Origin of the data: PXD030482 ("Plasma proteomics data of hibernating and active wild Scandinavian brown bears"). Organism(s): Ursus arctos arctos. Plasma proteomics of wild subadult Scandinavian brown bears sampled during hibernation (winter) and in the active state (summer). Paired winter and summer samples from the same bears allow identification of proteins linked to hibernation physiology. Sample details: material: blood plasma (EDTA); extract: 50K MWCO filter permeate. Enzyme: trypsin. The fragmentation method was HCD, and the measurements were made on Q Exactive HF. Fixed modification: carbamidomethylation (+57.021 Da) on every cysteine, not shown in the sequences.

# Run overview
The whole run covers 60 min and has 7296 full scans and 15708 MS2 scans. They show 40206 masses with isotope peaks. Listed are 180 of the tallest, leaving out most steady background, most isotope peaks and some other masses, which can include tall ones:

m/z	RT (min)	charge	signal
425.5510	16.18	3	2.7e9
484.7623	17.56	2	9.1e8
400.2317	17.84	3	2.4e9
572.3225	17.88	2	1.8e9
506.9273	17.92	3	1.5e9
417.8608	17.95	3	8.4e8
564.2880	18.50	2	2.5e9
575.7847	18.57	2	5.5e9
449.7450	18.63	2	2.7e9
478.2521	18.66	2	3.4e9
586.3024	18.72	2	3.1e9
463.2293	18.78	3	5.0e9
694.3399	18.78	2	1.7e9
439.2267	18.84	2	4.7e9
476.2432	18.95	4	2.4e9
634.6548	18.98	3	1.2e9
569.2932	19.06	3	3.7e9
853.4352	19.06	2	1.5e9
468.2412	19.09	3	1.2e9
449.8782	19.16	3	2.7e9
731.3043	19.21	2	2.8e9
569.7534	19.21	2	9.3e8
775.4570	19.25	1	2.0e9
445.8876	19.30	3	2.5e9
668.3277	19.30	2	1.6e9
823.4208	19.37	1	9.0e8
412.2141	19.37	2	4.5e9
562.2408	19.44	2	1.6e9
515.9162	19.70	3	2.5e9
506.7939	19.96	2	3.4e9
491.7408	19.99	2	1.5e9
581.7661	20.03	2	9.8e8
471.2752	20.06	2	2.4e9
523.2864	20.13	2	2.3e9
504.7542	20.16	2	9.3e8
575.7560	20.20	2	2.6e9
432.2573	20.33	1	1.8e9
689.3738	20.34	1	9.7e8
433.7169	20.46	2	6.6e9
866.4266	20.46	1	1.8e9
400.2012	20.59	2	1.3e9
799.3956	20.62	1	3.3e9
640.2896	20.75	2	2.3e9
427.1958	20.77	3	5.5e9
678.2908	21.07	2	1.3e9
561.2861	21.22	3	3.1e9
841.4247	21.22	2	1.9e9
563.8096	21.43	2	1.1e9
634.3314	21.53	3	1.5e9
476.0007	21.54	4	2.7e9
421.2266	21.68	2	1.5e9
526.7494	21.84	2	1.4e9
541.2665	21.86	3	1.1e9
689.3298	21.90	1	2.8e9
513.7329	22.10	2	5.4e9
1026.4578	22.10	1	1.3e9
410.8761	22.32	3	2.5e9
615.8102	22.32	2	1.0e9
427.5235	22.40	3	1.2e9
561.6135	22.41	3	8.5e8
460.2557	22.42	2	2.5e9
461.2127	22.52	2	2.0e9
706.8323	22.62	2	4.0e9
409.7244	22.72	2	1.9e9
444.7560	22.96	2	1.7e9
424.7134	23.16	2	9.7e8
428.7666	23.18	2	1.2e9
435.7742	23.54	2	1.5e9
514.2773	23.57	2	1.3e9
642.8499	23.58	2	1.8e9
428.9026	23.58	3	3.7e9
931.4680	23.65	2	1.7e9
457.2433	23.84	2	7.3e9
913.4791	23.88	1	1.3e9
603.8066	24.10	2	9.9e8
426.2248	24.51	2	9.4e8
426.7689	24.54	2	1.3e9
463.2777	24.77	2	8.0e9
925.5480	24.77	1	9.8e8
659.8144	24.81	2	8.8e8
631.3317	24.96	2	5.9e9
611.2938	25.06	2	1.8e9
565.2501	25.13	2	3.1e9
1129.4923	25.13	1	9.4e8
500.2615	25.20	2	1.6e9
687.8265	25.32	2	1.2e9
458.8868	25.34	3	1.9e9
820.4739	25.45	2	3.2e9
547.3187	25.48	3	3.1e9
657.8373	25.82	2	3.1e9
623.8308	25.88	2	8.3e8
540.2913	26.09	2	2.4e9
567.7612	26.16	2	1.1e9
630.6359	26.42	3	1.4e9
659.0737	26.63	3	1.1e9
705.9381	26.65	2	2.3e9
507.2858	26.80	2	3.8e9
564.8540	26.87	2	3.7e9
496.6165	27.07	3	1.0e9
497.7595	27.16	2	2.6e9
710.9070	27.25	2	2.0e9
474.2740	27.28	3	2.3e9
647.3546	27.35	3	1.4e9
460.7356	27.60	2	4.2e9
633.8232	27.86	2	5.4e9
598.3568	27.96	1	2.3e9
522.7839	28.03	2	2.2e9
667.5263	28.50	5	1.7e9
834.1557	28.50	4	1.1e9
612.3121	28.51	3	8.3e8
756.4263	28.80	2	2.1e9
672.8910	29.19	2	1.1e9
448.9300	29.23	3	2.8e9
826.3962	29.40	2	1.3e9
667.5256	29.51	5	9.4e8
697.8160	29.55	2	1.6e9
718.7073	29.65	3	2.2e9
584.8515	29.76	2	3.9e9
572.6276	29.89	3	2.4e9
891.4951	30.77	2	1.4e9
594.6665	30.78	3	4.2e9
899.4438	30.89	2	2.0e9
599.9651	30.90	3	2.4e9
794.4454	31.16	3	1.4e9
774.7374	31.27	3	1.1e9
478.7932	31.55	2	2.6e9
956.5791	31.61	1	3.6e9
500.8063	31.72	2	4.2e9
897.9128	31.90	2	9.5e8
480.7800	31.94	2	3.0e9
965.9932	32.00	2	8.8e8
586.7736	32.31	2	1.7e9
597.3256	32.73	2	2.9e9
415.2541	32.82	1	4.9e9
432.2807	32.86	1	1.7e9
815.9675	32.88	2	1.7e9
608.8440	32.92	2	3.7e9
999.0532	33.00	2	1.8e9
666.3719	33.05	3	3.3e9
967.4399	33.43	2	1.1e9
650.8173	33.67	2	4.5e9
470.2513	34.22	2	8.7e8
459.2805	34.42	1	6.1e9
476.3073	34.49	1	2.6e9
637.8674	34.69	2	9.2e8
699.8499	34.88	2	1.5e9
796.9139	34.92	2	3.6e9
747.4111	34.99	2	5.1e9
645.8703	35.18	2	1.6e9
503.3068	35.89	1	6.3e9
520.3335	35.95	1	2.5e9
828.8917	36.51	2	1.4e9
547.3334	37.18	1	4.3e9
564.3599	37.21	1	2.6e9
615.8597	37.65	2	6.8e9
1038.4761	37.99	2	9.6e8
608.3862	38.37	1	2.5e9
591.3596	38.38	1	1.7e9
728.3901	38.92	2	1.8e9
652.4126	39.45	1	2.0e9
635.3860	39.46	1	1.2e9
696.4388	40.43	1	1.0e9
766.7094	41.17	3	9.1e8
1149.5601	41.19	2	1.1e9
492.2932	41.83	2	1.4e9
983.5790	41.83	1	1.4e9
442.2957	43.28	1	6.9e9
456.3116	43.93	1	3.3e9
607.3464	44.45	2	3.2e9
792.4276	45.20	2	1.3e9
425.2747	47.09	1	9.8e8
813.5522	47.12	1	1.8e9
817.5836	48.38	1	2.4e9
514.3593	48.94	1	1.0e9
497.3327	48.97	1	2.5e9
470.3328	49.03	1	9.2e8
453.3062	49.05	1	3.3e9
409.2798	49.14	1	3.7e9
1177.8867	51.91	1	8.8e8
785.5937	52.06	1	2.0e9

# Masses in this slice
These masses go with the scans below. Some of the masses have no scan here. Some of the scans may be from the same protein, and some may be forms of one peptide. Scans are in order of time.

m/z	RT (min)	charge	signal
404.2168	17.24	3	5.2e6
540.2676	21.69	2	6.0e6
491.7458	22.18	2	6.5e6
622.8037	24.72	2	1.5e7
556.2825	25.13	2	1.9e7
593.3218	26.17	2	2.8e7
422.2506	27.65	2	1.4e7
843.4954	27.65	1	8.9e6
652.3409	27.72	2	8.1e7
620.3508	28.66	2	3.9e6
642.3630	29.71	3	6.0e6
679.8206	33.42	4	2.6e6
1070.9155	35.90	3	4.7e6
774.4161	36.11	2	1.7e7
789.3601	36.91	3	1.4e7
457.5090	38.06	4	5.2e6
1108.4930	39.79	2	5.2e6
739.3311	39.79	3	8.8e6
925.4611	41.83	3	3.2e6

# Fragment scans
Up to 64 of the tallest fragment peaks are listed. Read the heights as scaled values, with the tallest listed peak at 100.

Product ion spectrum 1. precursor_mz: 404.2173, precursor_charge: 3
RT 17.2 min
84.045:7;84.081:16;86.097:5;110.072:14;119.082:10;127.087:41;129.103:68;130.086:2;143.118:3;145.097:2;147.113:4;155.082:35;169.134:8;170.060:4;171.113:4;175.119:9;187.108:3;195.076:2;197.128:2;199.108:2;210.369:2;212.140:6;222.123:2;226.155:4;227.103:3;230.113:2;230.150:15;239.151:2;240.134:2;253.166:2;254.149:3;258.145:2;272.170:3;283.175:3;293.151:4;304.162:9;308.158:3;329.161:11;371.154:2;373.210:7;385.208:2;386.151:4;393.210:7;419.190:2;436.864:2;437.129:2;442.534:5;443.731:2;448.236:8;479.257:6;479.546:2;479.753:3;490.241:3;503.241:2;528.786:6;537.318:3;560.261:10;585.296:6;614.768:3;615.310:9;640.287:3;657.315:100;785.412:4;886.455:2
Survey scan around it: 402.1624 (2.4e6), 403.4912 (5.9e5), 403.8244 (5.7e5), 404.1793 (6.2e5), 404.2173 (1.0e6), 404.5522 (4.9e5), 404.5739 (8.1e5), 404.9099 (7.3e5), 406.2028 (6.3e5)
Explained peaks:
ion	m/z
y(1)	175.119
y(2)	272.170
y(4)	503.241
y(5)	560.261
y(6)	657.315
y(6)(2+)	329.161
y(7)	785.412
y(7)(2+)	393.210
y(8)	886.455
y(8)(2+)	443.731
y(9)(2+)	479.257
y(10)(2+)	528.786
y(11)(3+)	385.208
b(2)	155.082
b(3)	254.149
y(6)-NH3	640.287
a(2)	127.087
a(3)	226.155
internal VA-CO	143.118
internal PV-CO	169.134
internal VA	171.113
internal PV	197.128
internal TK-H2O	212.140
internal TK	230.150
internal KPG	283.175
internal PGAC	386.151
imm. K-NH3	84.081
Suggested sequence: GPVATKPGACPR, 99%
Protein: Peptidase inhibitor 3 (PI3, A0A452RT51, Ursus americanus)

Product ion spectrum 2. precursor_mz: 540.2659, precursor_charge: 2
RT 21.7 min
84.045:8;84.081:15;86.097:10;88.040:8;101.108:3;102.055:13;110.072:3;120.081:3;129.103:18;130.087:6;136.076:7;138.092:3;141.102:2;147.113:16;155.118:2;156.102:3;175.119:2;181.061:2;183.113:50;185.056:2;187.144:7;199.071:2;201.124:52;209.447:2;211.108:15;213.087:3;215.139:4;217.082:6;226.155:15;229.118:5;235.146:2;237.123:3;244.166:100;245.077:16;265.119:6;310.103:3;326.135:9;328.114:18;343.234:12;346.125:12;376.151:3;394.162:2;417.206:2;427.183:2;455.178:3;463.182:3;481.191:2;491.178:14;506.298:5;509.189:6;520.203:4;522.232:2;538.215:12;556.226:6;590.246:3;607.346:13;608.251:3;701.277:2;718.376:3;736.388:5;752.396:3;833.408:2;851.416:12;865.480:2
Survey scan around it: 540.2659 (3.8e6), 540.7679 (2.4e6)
Explained peaks: no assignments
Suggested sequence: unknown

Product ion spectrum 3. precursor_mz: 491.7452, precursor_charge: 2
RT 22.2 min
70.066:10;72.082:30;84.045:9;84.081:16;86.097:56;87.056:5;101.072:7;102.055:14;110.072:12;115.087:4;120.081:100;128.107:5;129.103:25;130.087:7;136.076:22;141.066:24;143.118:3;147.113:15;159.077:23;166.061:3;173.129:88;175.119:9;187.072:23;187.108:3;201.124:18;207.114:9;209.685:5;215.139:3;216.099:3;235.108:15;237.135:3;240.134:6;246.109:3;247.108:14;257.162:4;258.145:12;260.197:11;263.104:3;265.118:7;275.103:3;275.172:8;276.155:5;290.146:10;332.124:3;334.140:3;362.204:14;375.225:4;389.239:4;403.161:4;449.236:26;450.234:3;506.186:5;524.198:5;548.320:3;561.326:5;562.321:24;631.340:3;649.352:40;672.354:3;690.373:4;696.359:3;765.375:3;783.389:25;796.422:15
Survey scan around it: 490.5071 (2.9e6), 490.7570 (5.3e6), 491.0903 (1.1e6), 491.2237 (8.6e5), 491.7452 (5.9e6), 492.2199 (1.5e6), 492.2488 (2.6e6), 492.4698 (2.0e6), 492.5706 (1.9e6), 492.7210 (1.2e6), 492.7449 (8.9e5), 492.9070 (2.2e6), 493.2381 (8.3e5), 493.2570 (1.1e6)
Explained peaks:
ion	m/z
y(1)	147.113
y(2)	275.172
y(3)	362.204
y(4)	449.236
y(5)	562.321
y(6)	649.352
y(7)	796.422
b(2)	187.072
b(3)	334.140
y(1)-H2O	129.103
y(1)-NH3	130.087
y(2)-H2O	257.162
y(2)-NH3	258.145
y(6)-H2O	631.340
b(4)-H2O	403.161
a(2)	159.077
internal SL-CO	173.129
internal SL	201.124
internal FS-CO	207.114
internal SQ	216.099
internal FS	235.108
internal DF	263.104
imm. Q-NH3	84.045
imm. K-NH3	84.081
imm. L/I	86.097
imm. Q	101.072
imm. F	120.081
Suggested sequence: ADFSLSSQK, 99%
Protein: Complement C4-A isoform X1 (C4A, A0A8M1H0V4, Ursus maritimus)

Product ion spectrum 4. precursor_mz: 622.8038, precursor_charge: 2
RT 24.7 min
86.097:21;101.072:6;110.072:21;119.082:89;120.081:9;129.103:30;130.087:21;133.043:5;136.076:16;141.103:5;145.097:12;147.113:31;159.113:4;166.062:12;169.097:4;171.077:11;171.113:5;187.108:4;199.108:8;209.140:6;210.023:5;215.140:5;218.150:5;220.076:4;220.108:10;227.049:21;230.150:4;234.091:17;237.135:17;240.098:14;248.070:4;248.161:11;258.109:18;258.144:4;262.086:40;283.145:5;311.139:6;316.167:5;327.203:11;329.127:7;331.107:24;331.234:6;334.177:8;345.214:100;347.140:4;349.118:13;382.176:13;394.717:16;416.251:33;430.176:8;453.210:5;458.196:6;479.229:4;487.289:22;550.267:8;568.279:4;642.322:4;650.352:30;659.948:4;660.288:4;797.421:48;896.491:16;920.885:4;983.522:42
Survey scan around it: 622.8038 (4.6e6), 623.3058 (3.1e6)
Explained peaks:
ion	m/z
y(1)	147.113
y(2)	248.161
y(3)	345.214
y(4)	416.251
y(5)	487.289
y(6)	650.352
y(7)	797.421
y(8)	896.491
y(9)	983.522
b(2)	262.086
b(3)	349.118
y(1)-H2O	129.103
y(1)-NH3	130.087
y(2)-H2O	230.150
y(3)-H2O	327.203
b(3)-H2O	331.107
b(4)-H2O	430.176
a(2)	234.091
internal AP-CO	141.103
internal SV-CO	159.113
internal AP	169.097
internal PT-CO	171.113
internal SV	187.108
internal PT	199.108
internal CS-CO	220.076
internal CS	248.070
internal FY-CO	283.145
internal FY	311.139
internal SVF-H2O	316.167
internal CSV-H2O	329.127
internal SVF	334.177
internal CSV	347.140
internal FYA	382.176
imm. F	120.081
imm. C(cam)	133.043
imm. Y	136.076
Suggested sequence: TCSVFYAAPTK, 99%
Protein: Complement C4-A isoform X1 (C4A, A0A8M1H0V4, Ursus maritimus)

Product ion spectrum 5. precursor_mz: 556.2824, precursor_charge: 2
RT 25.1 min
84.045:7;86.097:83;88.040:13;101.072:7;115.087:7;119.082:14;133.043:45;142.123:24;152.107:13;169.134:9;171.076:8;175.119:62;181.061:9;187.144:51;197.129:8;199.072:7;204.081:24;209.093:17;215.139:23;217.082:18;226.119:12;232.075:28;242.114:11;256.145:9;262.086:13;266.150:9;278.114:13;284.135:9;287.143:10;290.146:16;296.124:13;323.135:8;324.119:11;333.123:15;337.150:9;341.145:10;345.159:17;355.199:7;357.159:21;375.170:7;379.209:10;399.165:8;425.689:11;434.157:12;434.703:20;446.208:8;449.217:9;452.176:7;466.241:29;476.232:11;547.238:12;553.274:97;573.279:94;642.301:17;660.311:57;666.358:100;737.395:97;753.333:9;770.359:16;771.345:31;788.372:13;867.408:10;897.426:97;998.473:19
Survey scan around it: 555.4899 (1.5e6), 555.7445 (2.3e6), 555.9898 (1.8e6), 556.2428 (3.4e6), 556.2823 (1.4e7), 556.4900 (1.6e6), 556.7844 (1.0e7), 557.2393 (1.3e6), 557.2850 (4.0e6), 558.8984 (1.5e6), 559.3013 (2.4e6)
Explained peaks:
ion	m/z
y(1)	175.119
y(3)	379.209
y(4)	466.241
y(5)	553.274
y(6)	666.358
y(7)	737.395
y(8)	897.426
y(8)(2+)	449.217
y(9)	998.473
b(2)	215.139
b(3)	375.170
b(4)	446.208
b(2)-H2O	197.129
b(3)-H2O	357.159
a(2)	187.144
internal CA-CO	204.081
internal CA	232.075
internal TC	262.086
internal TCA	333.123
internal CAL	345.159
imm. L/I	86.097
imm. C(cam)	133.043
Suggested sequence: LTCALSSGFR, 99%
Protein: Ig-like domain-containing protein (A0A452QFP0, Ursus americanus)

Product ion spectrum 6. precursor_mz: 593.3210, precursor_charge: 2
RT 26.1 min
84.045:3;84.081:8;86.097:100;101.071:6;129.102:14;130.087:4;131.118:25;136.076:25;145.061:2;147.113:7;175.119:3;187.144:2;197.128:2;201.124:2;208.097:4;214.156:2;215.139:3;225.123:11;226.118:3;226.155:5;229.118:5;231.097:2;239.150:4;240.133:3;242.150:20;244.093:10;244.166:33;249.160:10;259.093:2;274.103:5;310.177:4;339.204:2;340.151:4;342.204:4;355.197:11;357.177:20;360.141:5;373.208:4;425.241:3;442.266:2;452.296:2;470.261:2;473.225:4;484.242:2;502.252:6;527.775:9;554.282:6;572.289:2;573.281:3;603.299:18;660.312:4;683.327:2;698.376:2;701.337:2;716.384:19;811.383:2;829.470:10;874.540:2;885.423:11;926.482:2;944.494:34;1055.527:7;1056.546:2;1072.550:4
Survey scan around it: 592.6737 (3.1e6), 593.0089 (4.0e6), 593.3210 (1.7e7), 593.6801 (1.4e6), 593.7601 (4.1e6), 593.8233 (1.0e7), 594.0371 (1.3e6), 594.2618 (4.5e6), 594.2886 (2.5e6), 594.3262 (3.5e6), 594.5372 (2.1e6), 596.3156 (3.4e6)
Explained peaks:
ion	m/z
y(1)	147.113
y(2)	244.166
y(3)	373.208
y(4)	502.252
y(5)	603.299
y(6)	716.384
y(7)	829.470
y(8)	944.494
y(9)	1072.550
b(2)	242.150
b(3)	357.177
b(4)	470.261
y(1)-H2O	129.102
y(1)-NH3	130.087
y(2)-H2O	226.155
y(3)-H2O	355.197
y(4)-H2O	484.242
y(6)-H2O	698.376
y(8)-H2O	926.482
y(9)-NH3	1055.527
y(9)-H2O(2+)	527.775
b(2)-NH3	225.123
b(3)-NH3	340.151
a(2)	214.156
a(4)	442.266
internal LT-CO	187.144
internal LT-H2O	197.128
internal DI-CO	201.124
internal LT	215.139
internal DI	229.118
internal TE	231.097
internal QD	244.093
internal EE	259.093
internal DIL	342.204
internal TEE	360.141
internal LTEE	473.225
imm. E-H2O	84.045
imm. K-NH3	84.081
imm. L/I	86.097
imm. Q	101.071
Suggested sequence: IQDILTEEPK, 99%
Protein: Paraoxonase (PON1, A0A452QQ23, Ursus americanus)

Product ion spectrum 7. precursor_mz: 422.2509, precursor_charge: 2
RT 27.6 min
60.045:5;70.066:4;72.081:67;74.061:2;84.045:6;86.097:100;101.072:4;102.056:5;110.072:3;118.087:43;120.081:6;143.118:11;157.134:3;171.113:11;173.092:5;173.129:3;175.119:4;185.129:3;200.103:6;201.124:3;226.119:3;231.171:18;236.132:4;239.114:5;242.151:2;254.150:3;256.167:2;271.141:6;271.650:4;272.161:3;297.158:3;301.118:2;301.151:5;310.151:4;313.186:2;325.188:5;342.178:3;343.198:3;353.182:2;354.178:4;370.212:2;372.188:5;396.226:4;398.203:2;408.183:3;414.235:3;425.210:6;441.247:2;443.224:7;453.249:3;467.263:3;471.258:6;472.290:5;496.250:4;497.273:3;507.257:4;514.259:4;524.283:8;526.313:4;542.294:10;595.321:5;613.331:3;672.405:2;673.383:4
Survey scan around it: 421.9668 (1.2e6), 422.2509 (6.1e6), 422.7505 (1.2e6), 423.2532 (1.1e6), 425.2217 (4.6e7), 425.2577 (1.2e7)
Explained peaks:
ion	m/z
y(1)	118.087
y(2)	231.171
y(7)	673.383
b(2)	171.113
b(3)	272.161
b(4)	343.198
b(5)	471.258
b(6)	542.294
b(7)	613.331
b(3)-H2O	254.150
b(4)-H2O	325.188
b(5)-H2O	453.249
b(6)-H2O	524.283
b(7)-H2O	595.321
a(2)	143.118
internal AL-CO	157.134
internal AT	173.092
internal AL	185.129
internal AQ	200.103
internal AAL	256.167
internal AQA	271.141
internal TAQ	301.151
internal AQAA	342.178
internal ATAQ	372.188
imm. V	72.081
imm. T	74.061
imm. Q-NH3	84.045
imm. L/I	86.097
imm. Q	101.072
Suggested sequence: VATAQAALV, 99%
Protein: Albumin (ALB, A0A384C9B0, Ursus maritimus)

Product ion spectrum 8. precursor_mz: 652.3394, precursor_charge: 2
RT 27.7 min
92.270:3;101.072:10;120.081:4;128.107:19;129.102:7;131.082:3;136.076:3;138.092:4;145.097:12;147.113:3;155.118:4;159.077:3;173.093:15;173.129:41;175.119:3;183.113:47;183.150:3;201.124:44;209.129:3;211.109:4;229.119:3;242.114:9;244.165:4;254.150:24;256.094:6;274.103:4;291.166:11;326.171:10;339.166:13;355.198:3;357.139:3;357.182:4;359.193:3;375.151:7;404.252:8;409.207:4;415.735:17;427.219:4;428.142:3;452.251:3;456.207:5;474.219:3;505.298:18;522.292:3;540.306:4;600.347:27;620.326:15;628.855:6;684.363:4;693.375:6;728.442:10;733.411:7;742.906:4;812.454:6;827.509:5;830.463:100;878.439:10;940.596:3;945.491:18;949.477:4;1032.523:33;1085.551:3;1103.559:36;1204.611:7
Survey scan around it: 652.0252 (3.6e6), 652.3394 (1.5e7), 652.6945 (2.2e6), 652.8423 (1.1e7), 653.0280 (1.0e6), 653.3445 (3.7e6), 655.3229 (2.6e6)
Explained peaks:
ion	m/z
y(1)	147.113
y(3)	291.166
y(4)	404.252
y(5)	505.298
y(6)	620.326
y(7)	733.411
y(8)	830.463
y(8)(2+)	415.735
y(9)	945.491
y(10)	1032.523
y(11)	1103.559
y(12)	1204.611
b(2)	201.124
b(4)	359.193
b(5)	474.219
b(7)	684.363
y(1)-H2O	129.102
y(8)-H2O	812.454
y(11)-H2O	1085.551
b(2)-H2O	183.113
b(3)-H2O	254.150
b(5)-H2O	456.207
a(2)	173.129
a(3)	244.165
internal AS-CO	131.082
internal TA-CO	145.097
internal AS	159.077
internal TA	173.093
internal LD	229.119
internal ASD-H2O	256.094
internal ASD	274.103
internal DPL	326.171
internal TASD	375.151
internal PLDT	427.219
internal PLDTL	540.306
Suggested sequence: VTASDPLDTLGSK, 99%
Protein: Complement C4-A isoform X1 (C4A, A0A8M1H0V4, Ursus maritimus)

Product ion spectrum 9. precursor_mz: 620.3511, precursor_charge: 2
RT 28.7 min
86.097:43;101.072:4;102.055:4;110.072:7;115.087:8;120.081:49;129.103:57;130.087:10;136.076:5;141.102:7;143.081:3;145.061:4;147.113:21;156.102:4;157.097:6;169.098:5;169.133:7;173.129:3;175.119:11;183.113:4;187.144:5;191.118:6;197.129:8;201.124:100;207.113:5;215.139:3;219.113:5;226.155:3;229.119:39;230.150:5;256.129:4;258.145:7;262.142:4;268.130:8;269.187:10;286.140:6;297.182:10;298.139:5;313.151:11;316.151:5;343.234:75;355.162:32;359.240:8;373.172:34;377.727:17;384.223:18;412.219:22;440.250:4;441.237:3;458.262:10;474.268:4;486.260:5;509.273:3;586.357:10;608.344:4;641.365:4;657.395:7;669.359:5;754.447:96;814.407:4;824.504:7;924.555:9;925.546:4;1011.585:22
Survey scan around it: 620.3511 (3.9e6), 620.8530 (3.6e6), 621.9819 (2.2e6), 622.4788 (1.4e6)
Explained peaks:
ion	m/z
y(1)	147.113
y(3)	343.234
y(6)	586.357
y(7)	657.395
y(8)	754.447
y(8)(2+)	377.727
y(10)	924.555
y(11)	1011.585
b(2)	229.119
b(3)	316.151
b(4)	373.172
b(5)	486.260
y(1)-H2O	129.103
y(1)-NH3	130.087
b(3)-H2O	298.139
b(4)-H2O	355.162
a(2)	201.124
a(5)	458.262
internal PA-CO	141.102
internal SG	145.061
internal GV	157.097
internal PA	169.098
internal VP-CO	169.133
internal VP	197.129
internal PAS	256.129
internal ISG	258.145
internal PASG	313.151
internal PASGV	412.219
internal PASGVP	509.273
imm. L/I	86.097
Suggested sequence: DISGLPASGVPVK, 99%
Protein: Complement C4-A isoform X1 (C4A, A0A8M1H0V4, Ursus maritimus)

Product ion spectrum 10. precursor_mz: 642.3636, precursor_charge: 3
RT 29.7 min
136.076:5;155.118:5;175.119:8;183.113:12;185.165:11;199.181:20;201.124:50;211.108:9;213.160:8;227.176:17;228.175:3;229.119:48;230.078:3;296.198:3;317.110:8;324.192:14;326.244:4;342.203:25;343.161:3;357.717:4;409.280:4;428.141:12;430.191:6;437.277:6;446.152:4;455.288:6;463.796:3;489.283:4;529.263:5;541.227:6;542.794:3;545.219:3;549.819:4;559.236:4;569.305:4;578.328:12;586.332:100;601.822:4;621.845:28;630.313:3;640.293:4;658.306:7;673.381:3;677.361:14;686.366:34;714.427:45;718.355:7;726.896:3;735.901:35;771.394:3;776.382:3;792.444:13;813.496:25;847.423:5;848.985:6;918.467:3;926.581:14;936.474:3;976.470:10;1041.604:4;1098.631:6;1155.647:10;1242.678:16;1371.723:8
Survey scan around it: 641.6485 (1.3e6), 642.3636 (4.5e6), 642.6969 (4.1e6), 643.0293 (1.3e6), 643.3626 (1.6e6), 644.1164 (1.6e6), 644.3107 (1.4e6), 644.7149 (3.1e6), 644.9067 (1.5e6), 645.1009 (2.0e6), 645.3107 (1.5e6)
Explained peaks:
ion	m/z
y(1)	175.119
y(11)	1242.678
y(11)(2+)	621.845
y(13)(2+)	735.901
y(14)(2+)	792.444
b(2)	213.160
b(3)	342.203
b(4)	455.288
y(13)-H2O(2+)	726.896
b(3)-H2O	324.192
b(4)-H2O	437.277
a(2)	185.165
Suggested sequence: LVQ[Deamidated]LLDLAQEKVDVANR, 60%; VELLQDELALSEPRGKK, 15%
Protein: Periplakin (PPL, A0A452RP22, Ursus americanus), if the peptide is right

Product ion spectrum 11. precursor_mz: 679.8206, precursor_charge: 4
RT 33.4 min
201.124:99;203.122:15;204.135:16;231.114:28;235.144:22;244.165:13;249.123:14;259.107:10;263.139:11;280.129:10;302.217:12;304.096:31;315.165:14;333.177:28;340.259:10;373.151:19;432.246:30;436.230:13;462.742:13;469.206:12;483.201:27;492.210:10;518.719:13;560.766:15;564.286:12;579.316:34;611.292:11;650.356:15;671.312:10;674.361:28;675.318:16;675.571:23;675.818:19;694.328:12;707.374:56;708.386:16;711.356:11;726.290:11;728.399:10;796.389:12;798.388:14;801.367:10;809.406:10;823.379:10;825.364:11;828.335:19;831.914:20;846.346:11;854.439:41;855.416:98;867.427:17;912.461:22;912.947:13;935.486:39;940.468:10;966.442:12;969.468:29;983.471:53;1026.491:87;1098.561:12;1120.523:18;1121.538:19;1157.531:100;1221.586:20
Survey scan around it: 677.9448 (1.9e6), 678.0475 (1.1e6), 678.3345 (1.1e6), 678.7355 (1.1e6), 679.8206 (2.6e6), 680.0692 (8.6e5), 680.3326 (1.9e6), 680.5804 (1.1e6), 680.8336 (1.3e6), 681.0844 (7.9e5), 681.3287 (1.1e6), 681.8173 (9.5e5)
Explained peaks:
ion	m/z
y(4)	436.230
y(5)	564.286
y(6)	711.356
y(7)	798.388
y(8)	855.416
y(9)	983.471
y(10)	1120.523
y(10)(2+)	560.766
y(11)	1221.586
y(11)(2+)	611.292
y(14)(2+)	796.389
y(15)(2+)	831.914
y(16)(2+)	867.427
y(22)(3+)	801.367
b(3)	315.165
b(8)	846.346
b(9)(2+)	492.210
y(6)-NH3	694.328
y(9)-NH3	966.442
b(8)-H2O	828.335
b(9)-H2O(2+)	483.201
b(10)-H2O(2+)	518.719
prec-H2O(4+)	675.318
prec-H2O(4+)+i	675.571
prec-H2O(4+)+2i	675.818
Suggested sequence: EGKSEEADHAAAWLTHQGSFQGGFR, 99%
Protein: Complement C4-A isoform X1 (C4A, A0A8M1H0V4, Ursus maritimus)

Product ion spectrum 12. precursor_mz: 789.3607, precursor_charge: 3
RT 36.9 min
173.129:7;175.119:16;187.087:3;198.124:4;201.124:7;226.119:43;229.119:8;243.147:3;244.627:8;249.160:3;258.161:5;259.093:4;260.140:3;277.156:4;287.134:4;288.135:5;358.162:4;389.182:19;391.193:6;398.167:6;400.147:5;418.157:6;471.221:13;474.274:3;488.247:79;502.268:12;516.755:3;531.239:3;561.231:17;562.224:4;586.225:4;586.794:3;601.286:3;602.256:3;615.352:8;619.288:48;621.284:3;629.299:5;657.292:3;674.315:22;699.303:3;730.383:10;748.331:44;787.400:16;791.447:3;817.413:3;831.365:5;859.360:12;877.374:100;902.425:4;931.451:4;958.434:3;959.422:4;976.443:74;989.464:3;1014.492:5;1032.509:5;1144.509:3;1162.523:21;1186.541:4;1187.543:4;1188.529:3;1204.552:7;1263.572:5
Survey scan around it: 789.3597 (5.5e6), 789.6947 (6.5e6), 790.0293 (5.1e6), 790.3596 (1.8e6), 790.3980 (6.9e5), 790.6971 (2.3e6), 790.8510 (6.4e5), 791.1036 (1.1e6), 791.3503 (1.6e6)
Explained peaks:
ion	m/z
y(1)	175.119
y(3)	391.193
y(4)	488.247
y(4)(2+)	244.627
y(5)	619.288
y(6)	748.331
y(7)	877.374
y(8)	976.443
y(9)	1162.523
y(10)	1263.572
b(4)	398.167
b(5)	561.231
b(6)	674.315
b(7)	787.400
b(8)	902.425
b(9)	989.464
b(11)	1204.552
y(2)-NH3	287.134
y(4)-NH3	471.221
y(5)-NH3	602.256
y(7)-H2O	859.360
y(8)-H2O	958.434
y(8)-NH3	959.422
y(9)-H2O	1144.509
b(6)-NH3	657.292
b(11)-H2O	1186.541
internal PQ-CO	198.124
internal LD-CO	201.124
internal PQ	226.119
internal LD	229.119
internal YL-CO	249.160
internal EE	259.093
internal TW-CO	260.140
internal YL	277.156
internal TW	288.135
internal VEE	358.162
internal PQY	389.182
internal DSNT	418.157
internal PQYL	502.268
internal PQYLL	615.352
internal PQYLLD	730.383
b(11)-H2O+i	1187.543
Suggested sequence: GDPQYLLDSNTWVEEMPSER, 99%
Protein: Complement C4-A isoform X1 (C4A, A0A8M1H0V4, Ursus maritimus)

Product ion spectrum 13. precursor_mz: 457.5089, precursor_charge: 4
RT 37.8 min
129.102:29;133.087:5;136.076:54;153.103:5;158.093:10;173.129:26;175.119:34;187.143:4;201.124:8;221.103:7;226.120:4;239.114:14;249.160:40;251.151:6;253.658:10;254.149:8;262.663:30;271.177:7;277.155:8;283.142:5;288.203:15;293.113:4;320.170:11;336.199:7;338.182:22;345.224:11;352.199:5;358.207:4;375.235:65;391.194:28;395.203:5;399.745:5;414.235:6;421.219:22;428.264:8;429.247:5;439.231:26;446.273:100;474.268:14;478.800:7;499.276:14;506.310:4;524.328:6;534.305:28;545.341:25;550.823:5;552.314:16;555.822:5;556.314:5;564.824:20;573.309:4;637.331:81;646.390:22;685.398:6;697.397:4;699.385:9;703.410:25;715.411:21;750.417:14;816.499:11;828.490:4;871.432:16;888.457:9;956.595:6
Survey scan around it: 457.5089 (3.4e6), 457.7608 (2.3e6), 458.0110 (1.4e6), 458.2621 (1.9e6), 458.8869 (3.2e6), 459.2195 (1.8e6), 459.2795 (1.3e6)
Explained peaks:
ion	m/z
y(1)	175.119
y(2)	288.203
y(10)(2+)	564.824
y(13)(2+)	750.417
y(1)-NH3	158.093
y(2)-NH3	271.177
y(10)-H2O(2+)	555.822
y(10)-NH3(2+)	556.314
b(5)-NH3	552.314
Suggested sequence: VRALEEANADLEVKIR picked at isotope +1, 30%
Protein: Keratin, type I cytoskeletal 14 (KRT14, P02533, Homo sapiens) (or a close relative), a common contaminant, if the peptide is right

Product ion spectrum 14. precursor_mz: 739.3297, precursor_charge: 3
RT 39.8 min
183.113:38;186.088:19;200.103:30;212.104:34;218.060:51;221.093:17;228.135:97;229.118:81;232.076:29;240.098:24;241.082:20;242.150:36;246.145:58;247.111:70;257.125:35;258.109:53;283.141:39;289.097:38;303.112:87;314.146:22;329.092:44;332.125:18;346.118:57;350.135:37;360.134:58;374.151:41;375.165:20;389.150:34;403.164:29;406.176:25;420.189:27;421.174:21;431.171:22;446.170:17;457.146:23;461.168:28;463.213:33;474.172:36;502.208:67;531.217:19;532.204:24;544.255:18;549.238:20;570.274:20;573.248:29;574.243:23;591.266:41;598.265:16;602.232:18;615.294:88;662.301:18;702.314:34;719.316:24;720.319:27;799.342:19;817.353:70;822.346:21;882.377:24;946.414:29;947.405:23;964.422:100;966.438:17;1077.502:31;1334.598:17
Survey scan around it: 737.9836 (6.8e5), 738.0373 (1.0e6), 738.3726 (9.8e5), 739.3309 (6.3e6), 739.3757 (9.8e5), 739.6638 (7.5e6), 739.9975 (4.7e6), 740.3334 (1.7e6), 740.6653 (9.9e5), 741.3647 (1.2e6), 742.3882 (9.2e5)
Explained peaks:
ion	m/z
y(2)	246.145
y(3)	406.176
y(7)	719.316
y(8)	882.377
b(3)	303.112
b(4)	374.151
b(5)	502.208
b(6)	615.294
b(8)	817.353
b(9)	964.422
b(10)	1077.502
b(12)	1334.598
y(2)-H2O	228.135
y(2)-NH3	229.118
y(3)-NH3	389.150
y(4)-NH3	446.170
b(6)-NH3	598.265
b(8)-H2O	799.342
b(9)-H2O	946.414
internal QG	186.088
internal AQ	200.103
internal GC	218.060
internal YG	221.093
internal AC	232.076
internal QE-H2O	240.098
internal QL	242.150
internal GAQ	257.125
internal QE	258.109
internal CQ	289.097
internal GAQG	314.146
internal SDF-H2O	332.125
internal QGC	346.118
internal SDF	350.135
internal CAQ	360.134
internal QEY-H2O	403.164
internal YGAQ	420.189
internal QEY	421.174
internal ACAQ	431.171
Suggested sequence: AACAQLSDFLQEYGAQGCQV, 99%
Protein: Complement C4-A isoform X1 (C4A, A0A8M1H0V4, Ursus maritimus)

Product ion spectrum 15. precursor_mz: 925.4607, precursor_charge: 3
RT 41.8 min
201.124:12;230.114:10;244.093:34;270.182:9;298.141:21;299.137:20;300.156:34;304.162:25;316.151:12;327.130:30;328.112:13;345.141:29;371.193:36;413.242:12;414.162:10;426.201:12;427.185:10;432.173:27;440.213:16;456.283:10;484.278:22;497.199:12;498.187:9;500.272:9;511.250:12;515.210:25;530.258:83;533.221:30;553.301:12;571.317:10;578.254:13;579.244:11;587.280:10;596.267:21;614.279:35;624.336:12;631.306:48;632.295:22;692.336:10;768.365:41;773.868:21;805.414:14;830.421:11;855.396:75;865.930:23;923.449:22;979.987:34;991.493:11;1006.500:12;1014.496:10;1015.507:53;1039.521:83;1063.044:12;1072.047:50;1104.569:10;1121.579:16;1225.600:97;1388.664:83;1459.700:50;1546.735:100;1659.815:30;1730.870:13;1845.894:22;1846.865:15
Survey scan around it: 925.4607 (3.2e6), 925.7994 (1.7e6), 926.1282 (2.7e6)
Explained peaks:
ion	m/z
y(2)	304.162
y(4)	530.258
y(5)	631.306
y(6)	768.365
y(7)	855.396
y(9)	1039.521
y(10)	1225.600
y(11)	1388.664
y(12)	1459.700
y(13)	1546.735
y(13)(2+)	773.868
y(14)	1659.815
y(15)(2+)	865.930
y(16)	1845.894
y(16)(2+)	923.449
y(17)(2+)	979.987
y(18)(2+)	1015.507
y(19)(2+)	1072.047
y(20)(2+)	1121.579
b(4)	432.173
b(5)	533.221
b(6)	632.295
y(18)-H2O(2+)	1006.500
y(19)-H2O(2+)	1063.044
b(3)-H2O	299.137
b(4)-H2O	414.162
b(5)-H2O	515.210
b(6)-H2O	614.279
internal TV	201.124
internal TQ	230.114
internal QD	244.093
internal DTV-H2O	298.141
internal ALD	300.156
internal DTV	316.151
internal TQD-H2O	327.130
internal TQD	345.141
internal ALDA	371.193
internal IALD	413.242
Suggested sequence: STQDTVIALDALSAYWIASHTPEER, 99%
Protein: Complement C4-A isoform X1 (C4A, A0A8M1H0V4, Ursus maritimus)

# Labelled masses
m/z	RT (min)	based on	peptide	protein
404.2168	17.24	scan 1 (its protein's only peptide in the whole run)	GPVATKPGACPR	PI3 (rests on one peptide)
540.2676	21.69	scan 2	unassigned	-
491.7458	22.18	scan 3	ADFSLSSQK	C4A
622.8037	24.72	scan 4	TCSVFYAAPTK	C4A
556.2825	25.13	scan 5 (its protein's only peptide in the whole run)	LTCALSSGFR	Ig-like domain-containing protein (A0A452QFP0) (rests on one peptide)
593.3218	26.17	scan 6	IQDILTEEPK	PON1
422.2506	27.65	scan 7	VATAQAALV	ALB
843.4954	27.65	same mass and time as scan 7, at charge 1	VATAQAALV	ALB
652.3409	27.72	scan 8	VTASDPLDTLGSK	C4A
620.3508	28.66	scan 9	DISGLPASGVPVK	C4A
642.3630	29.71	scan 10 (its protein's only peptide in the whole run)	LVQ[Deamidated]LLDLAQEKVDVANR (uncertain)	PPL, if the peptide is right (rests on one peptide)
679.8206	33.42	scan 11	EGKSEEADHAAAWLTHQGSFQGGFR	C4A
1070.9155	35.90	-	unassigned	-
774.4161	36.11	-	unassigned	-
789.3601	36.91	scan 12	GDPQYLLDSNTWVEEMPSER	C4A
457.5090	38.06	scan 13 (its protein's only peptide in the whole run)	VRALEEANADLEVKIR picked at isotope +1 (only a guess)	KRT14 of Homo sapiens (or a close relative), a contaminant, if the peptide is right (rests on one peptide)
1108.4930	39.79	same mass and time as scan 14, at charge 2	AACAQLSDFLQEYGAQGCQV	C4A
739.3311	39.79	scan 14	AACAQLSDFLQEYGAQGCQV	C4A
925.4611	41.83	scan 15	STQDTVIALDALSAYWIASHTPEER	C4A

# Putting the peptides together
- Scans 3, 4, 8, 9, 11, 12, 14 and 15: 8 peptides of Complement C4-A isoform X1 (C4A, A0A8M1H0V4, Ursus maritimus). These scans cover residues 72-80, 391-403, 978-990, 1274-1323, 1563-1573, 1695-1714 and 1723-1742 of its 1742 residues.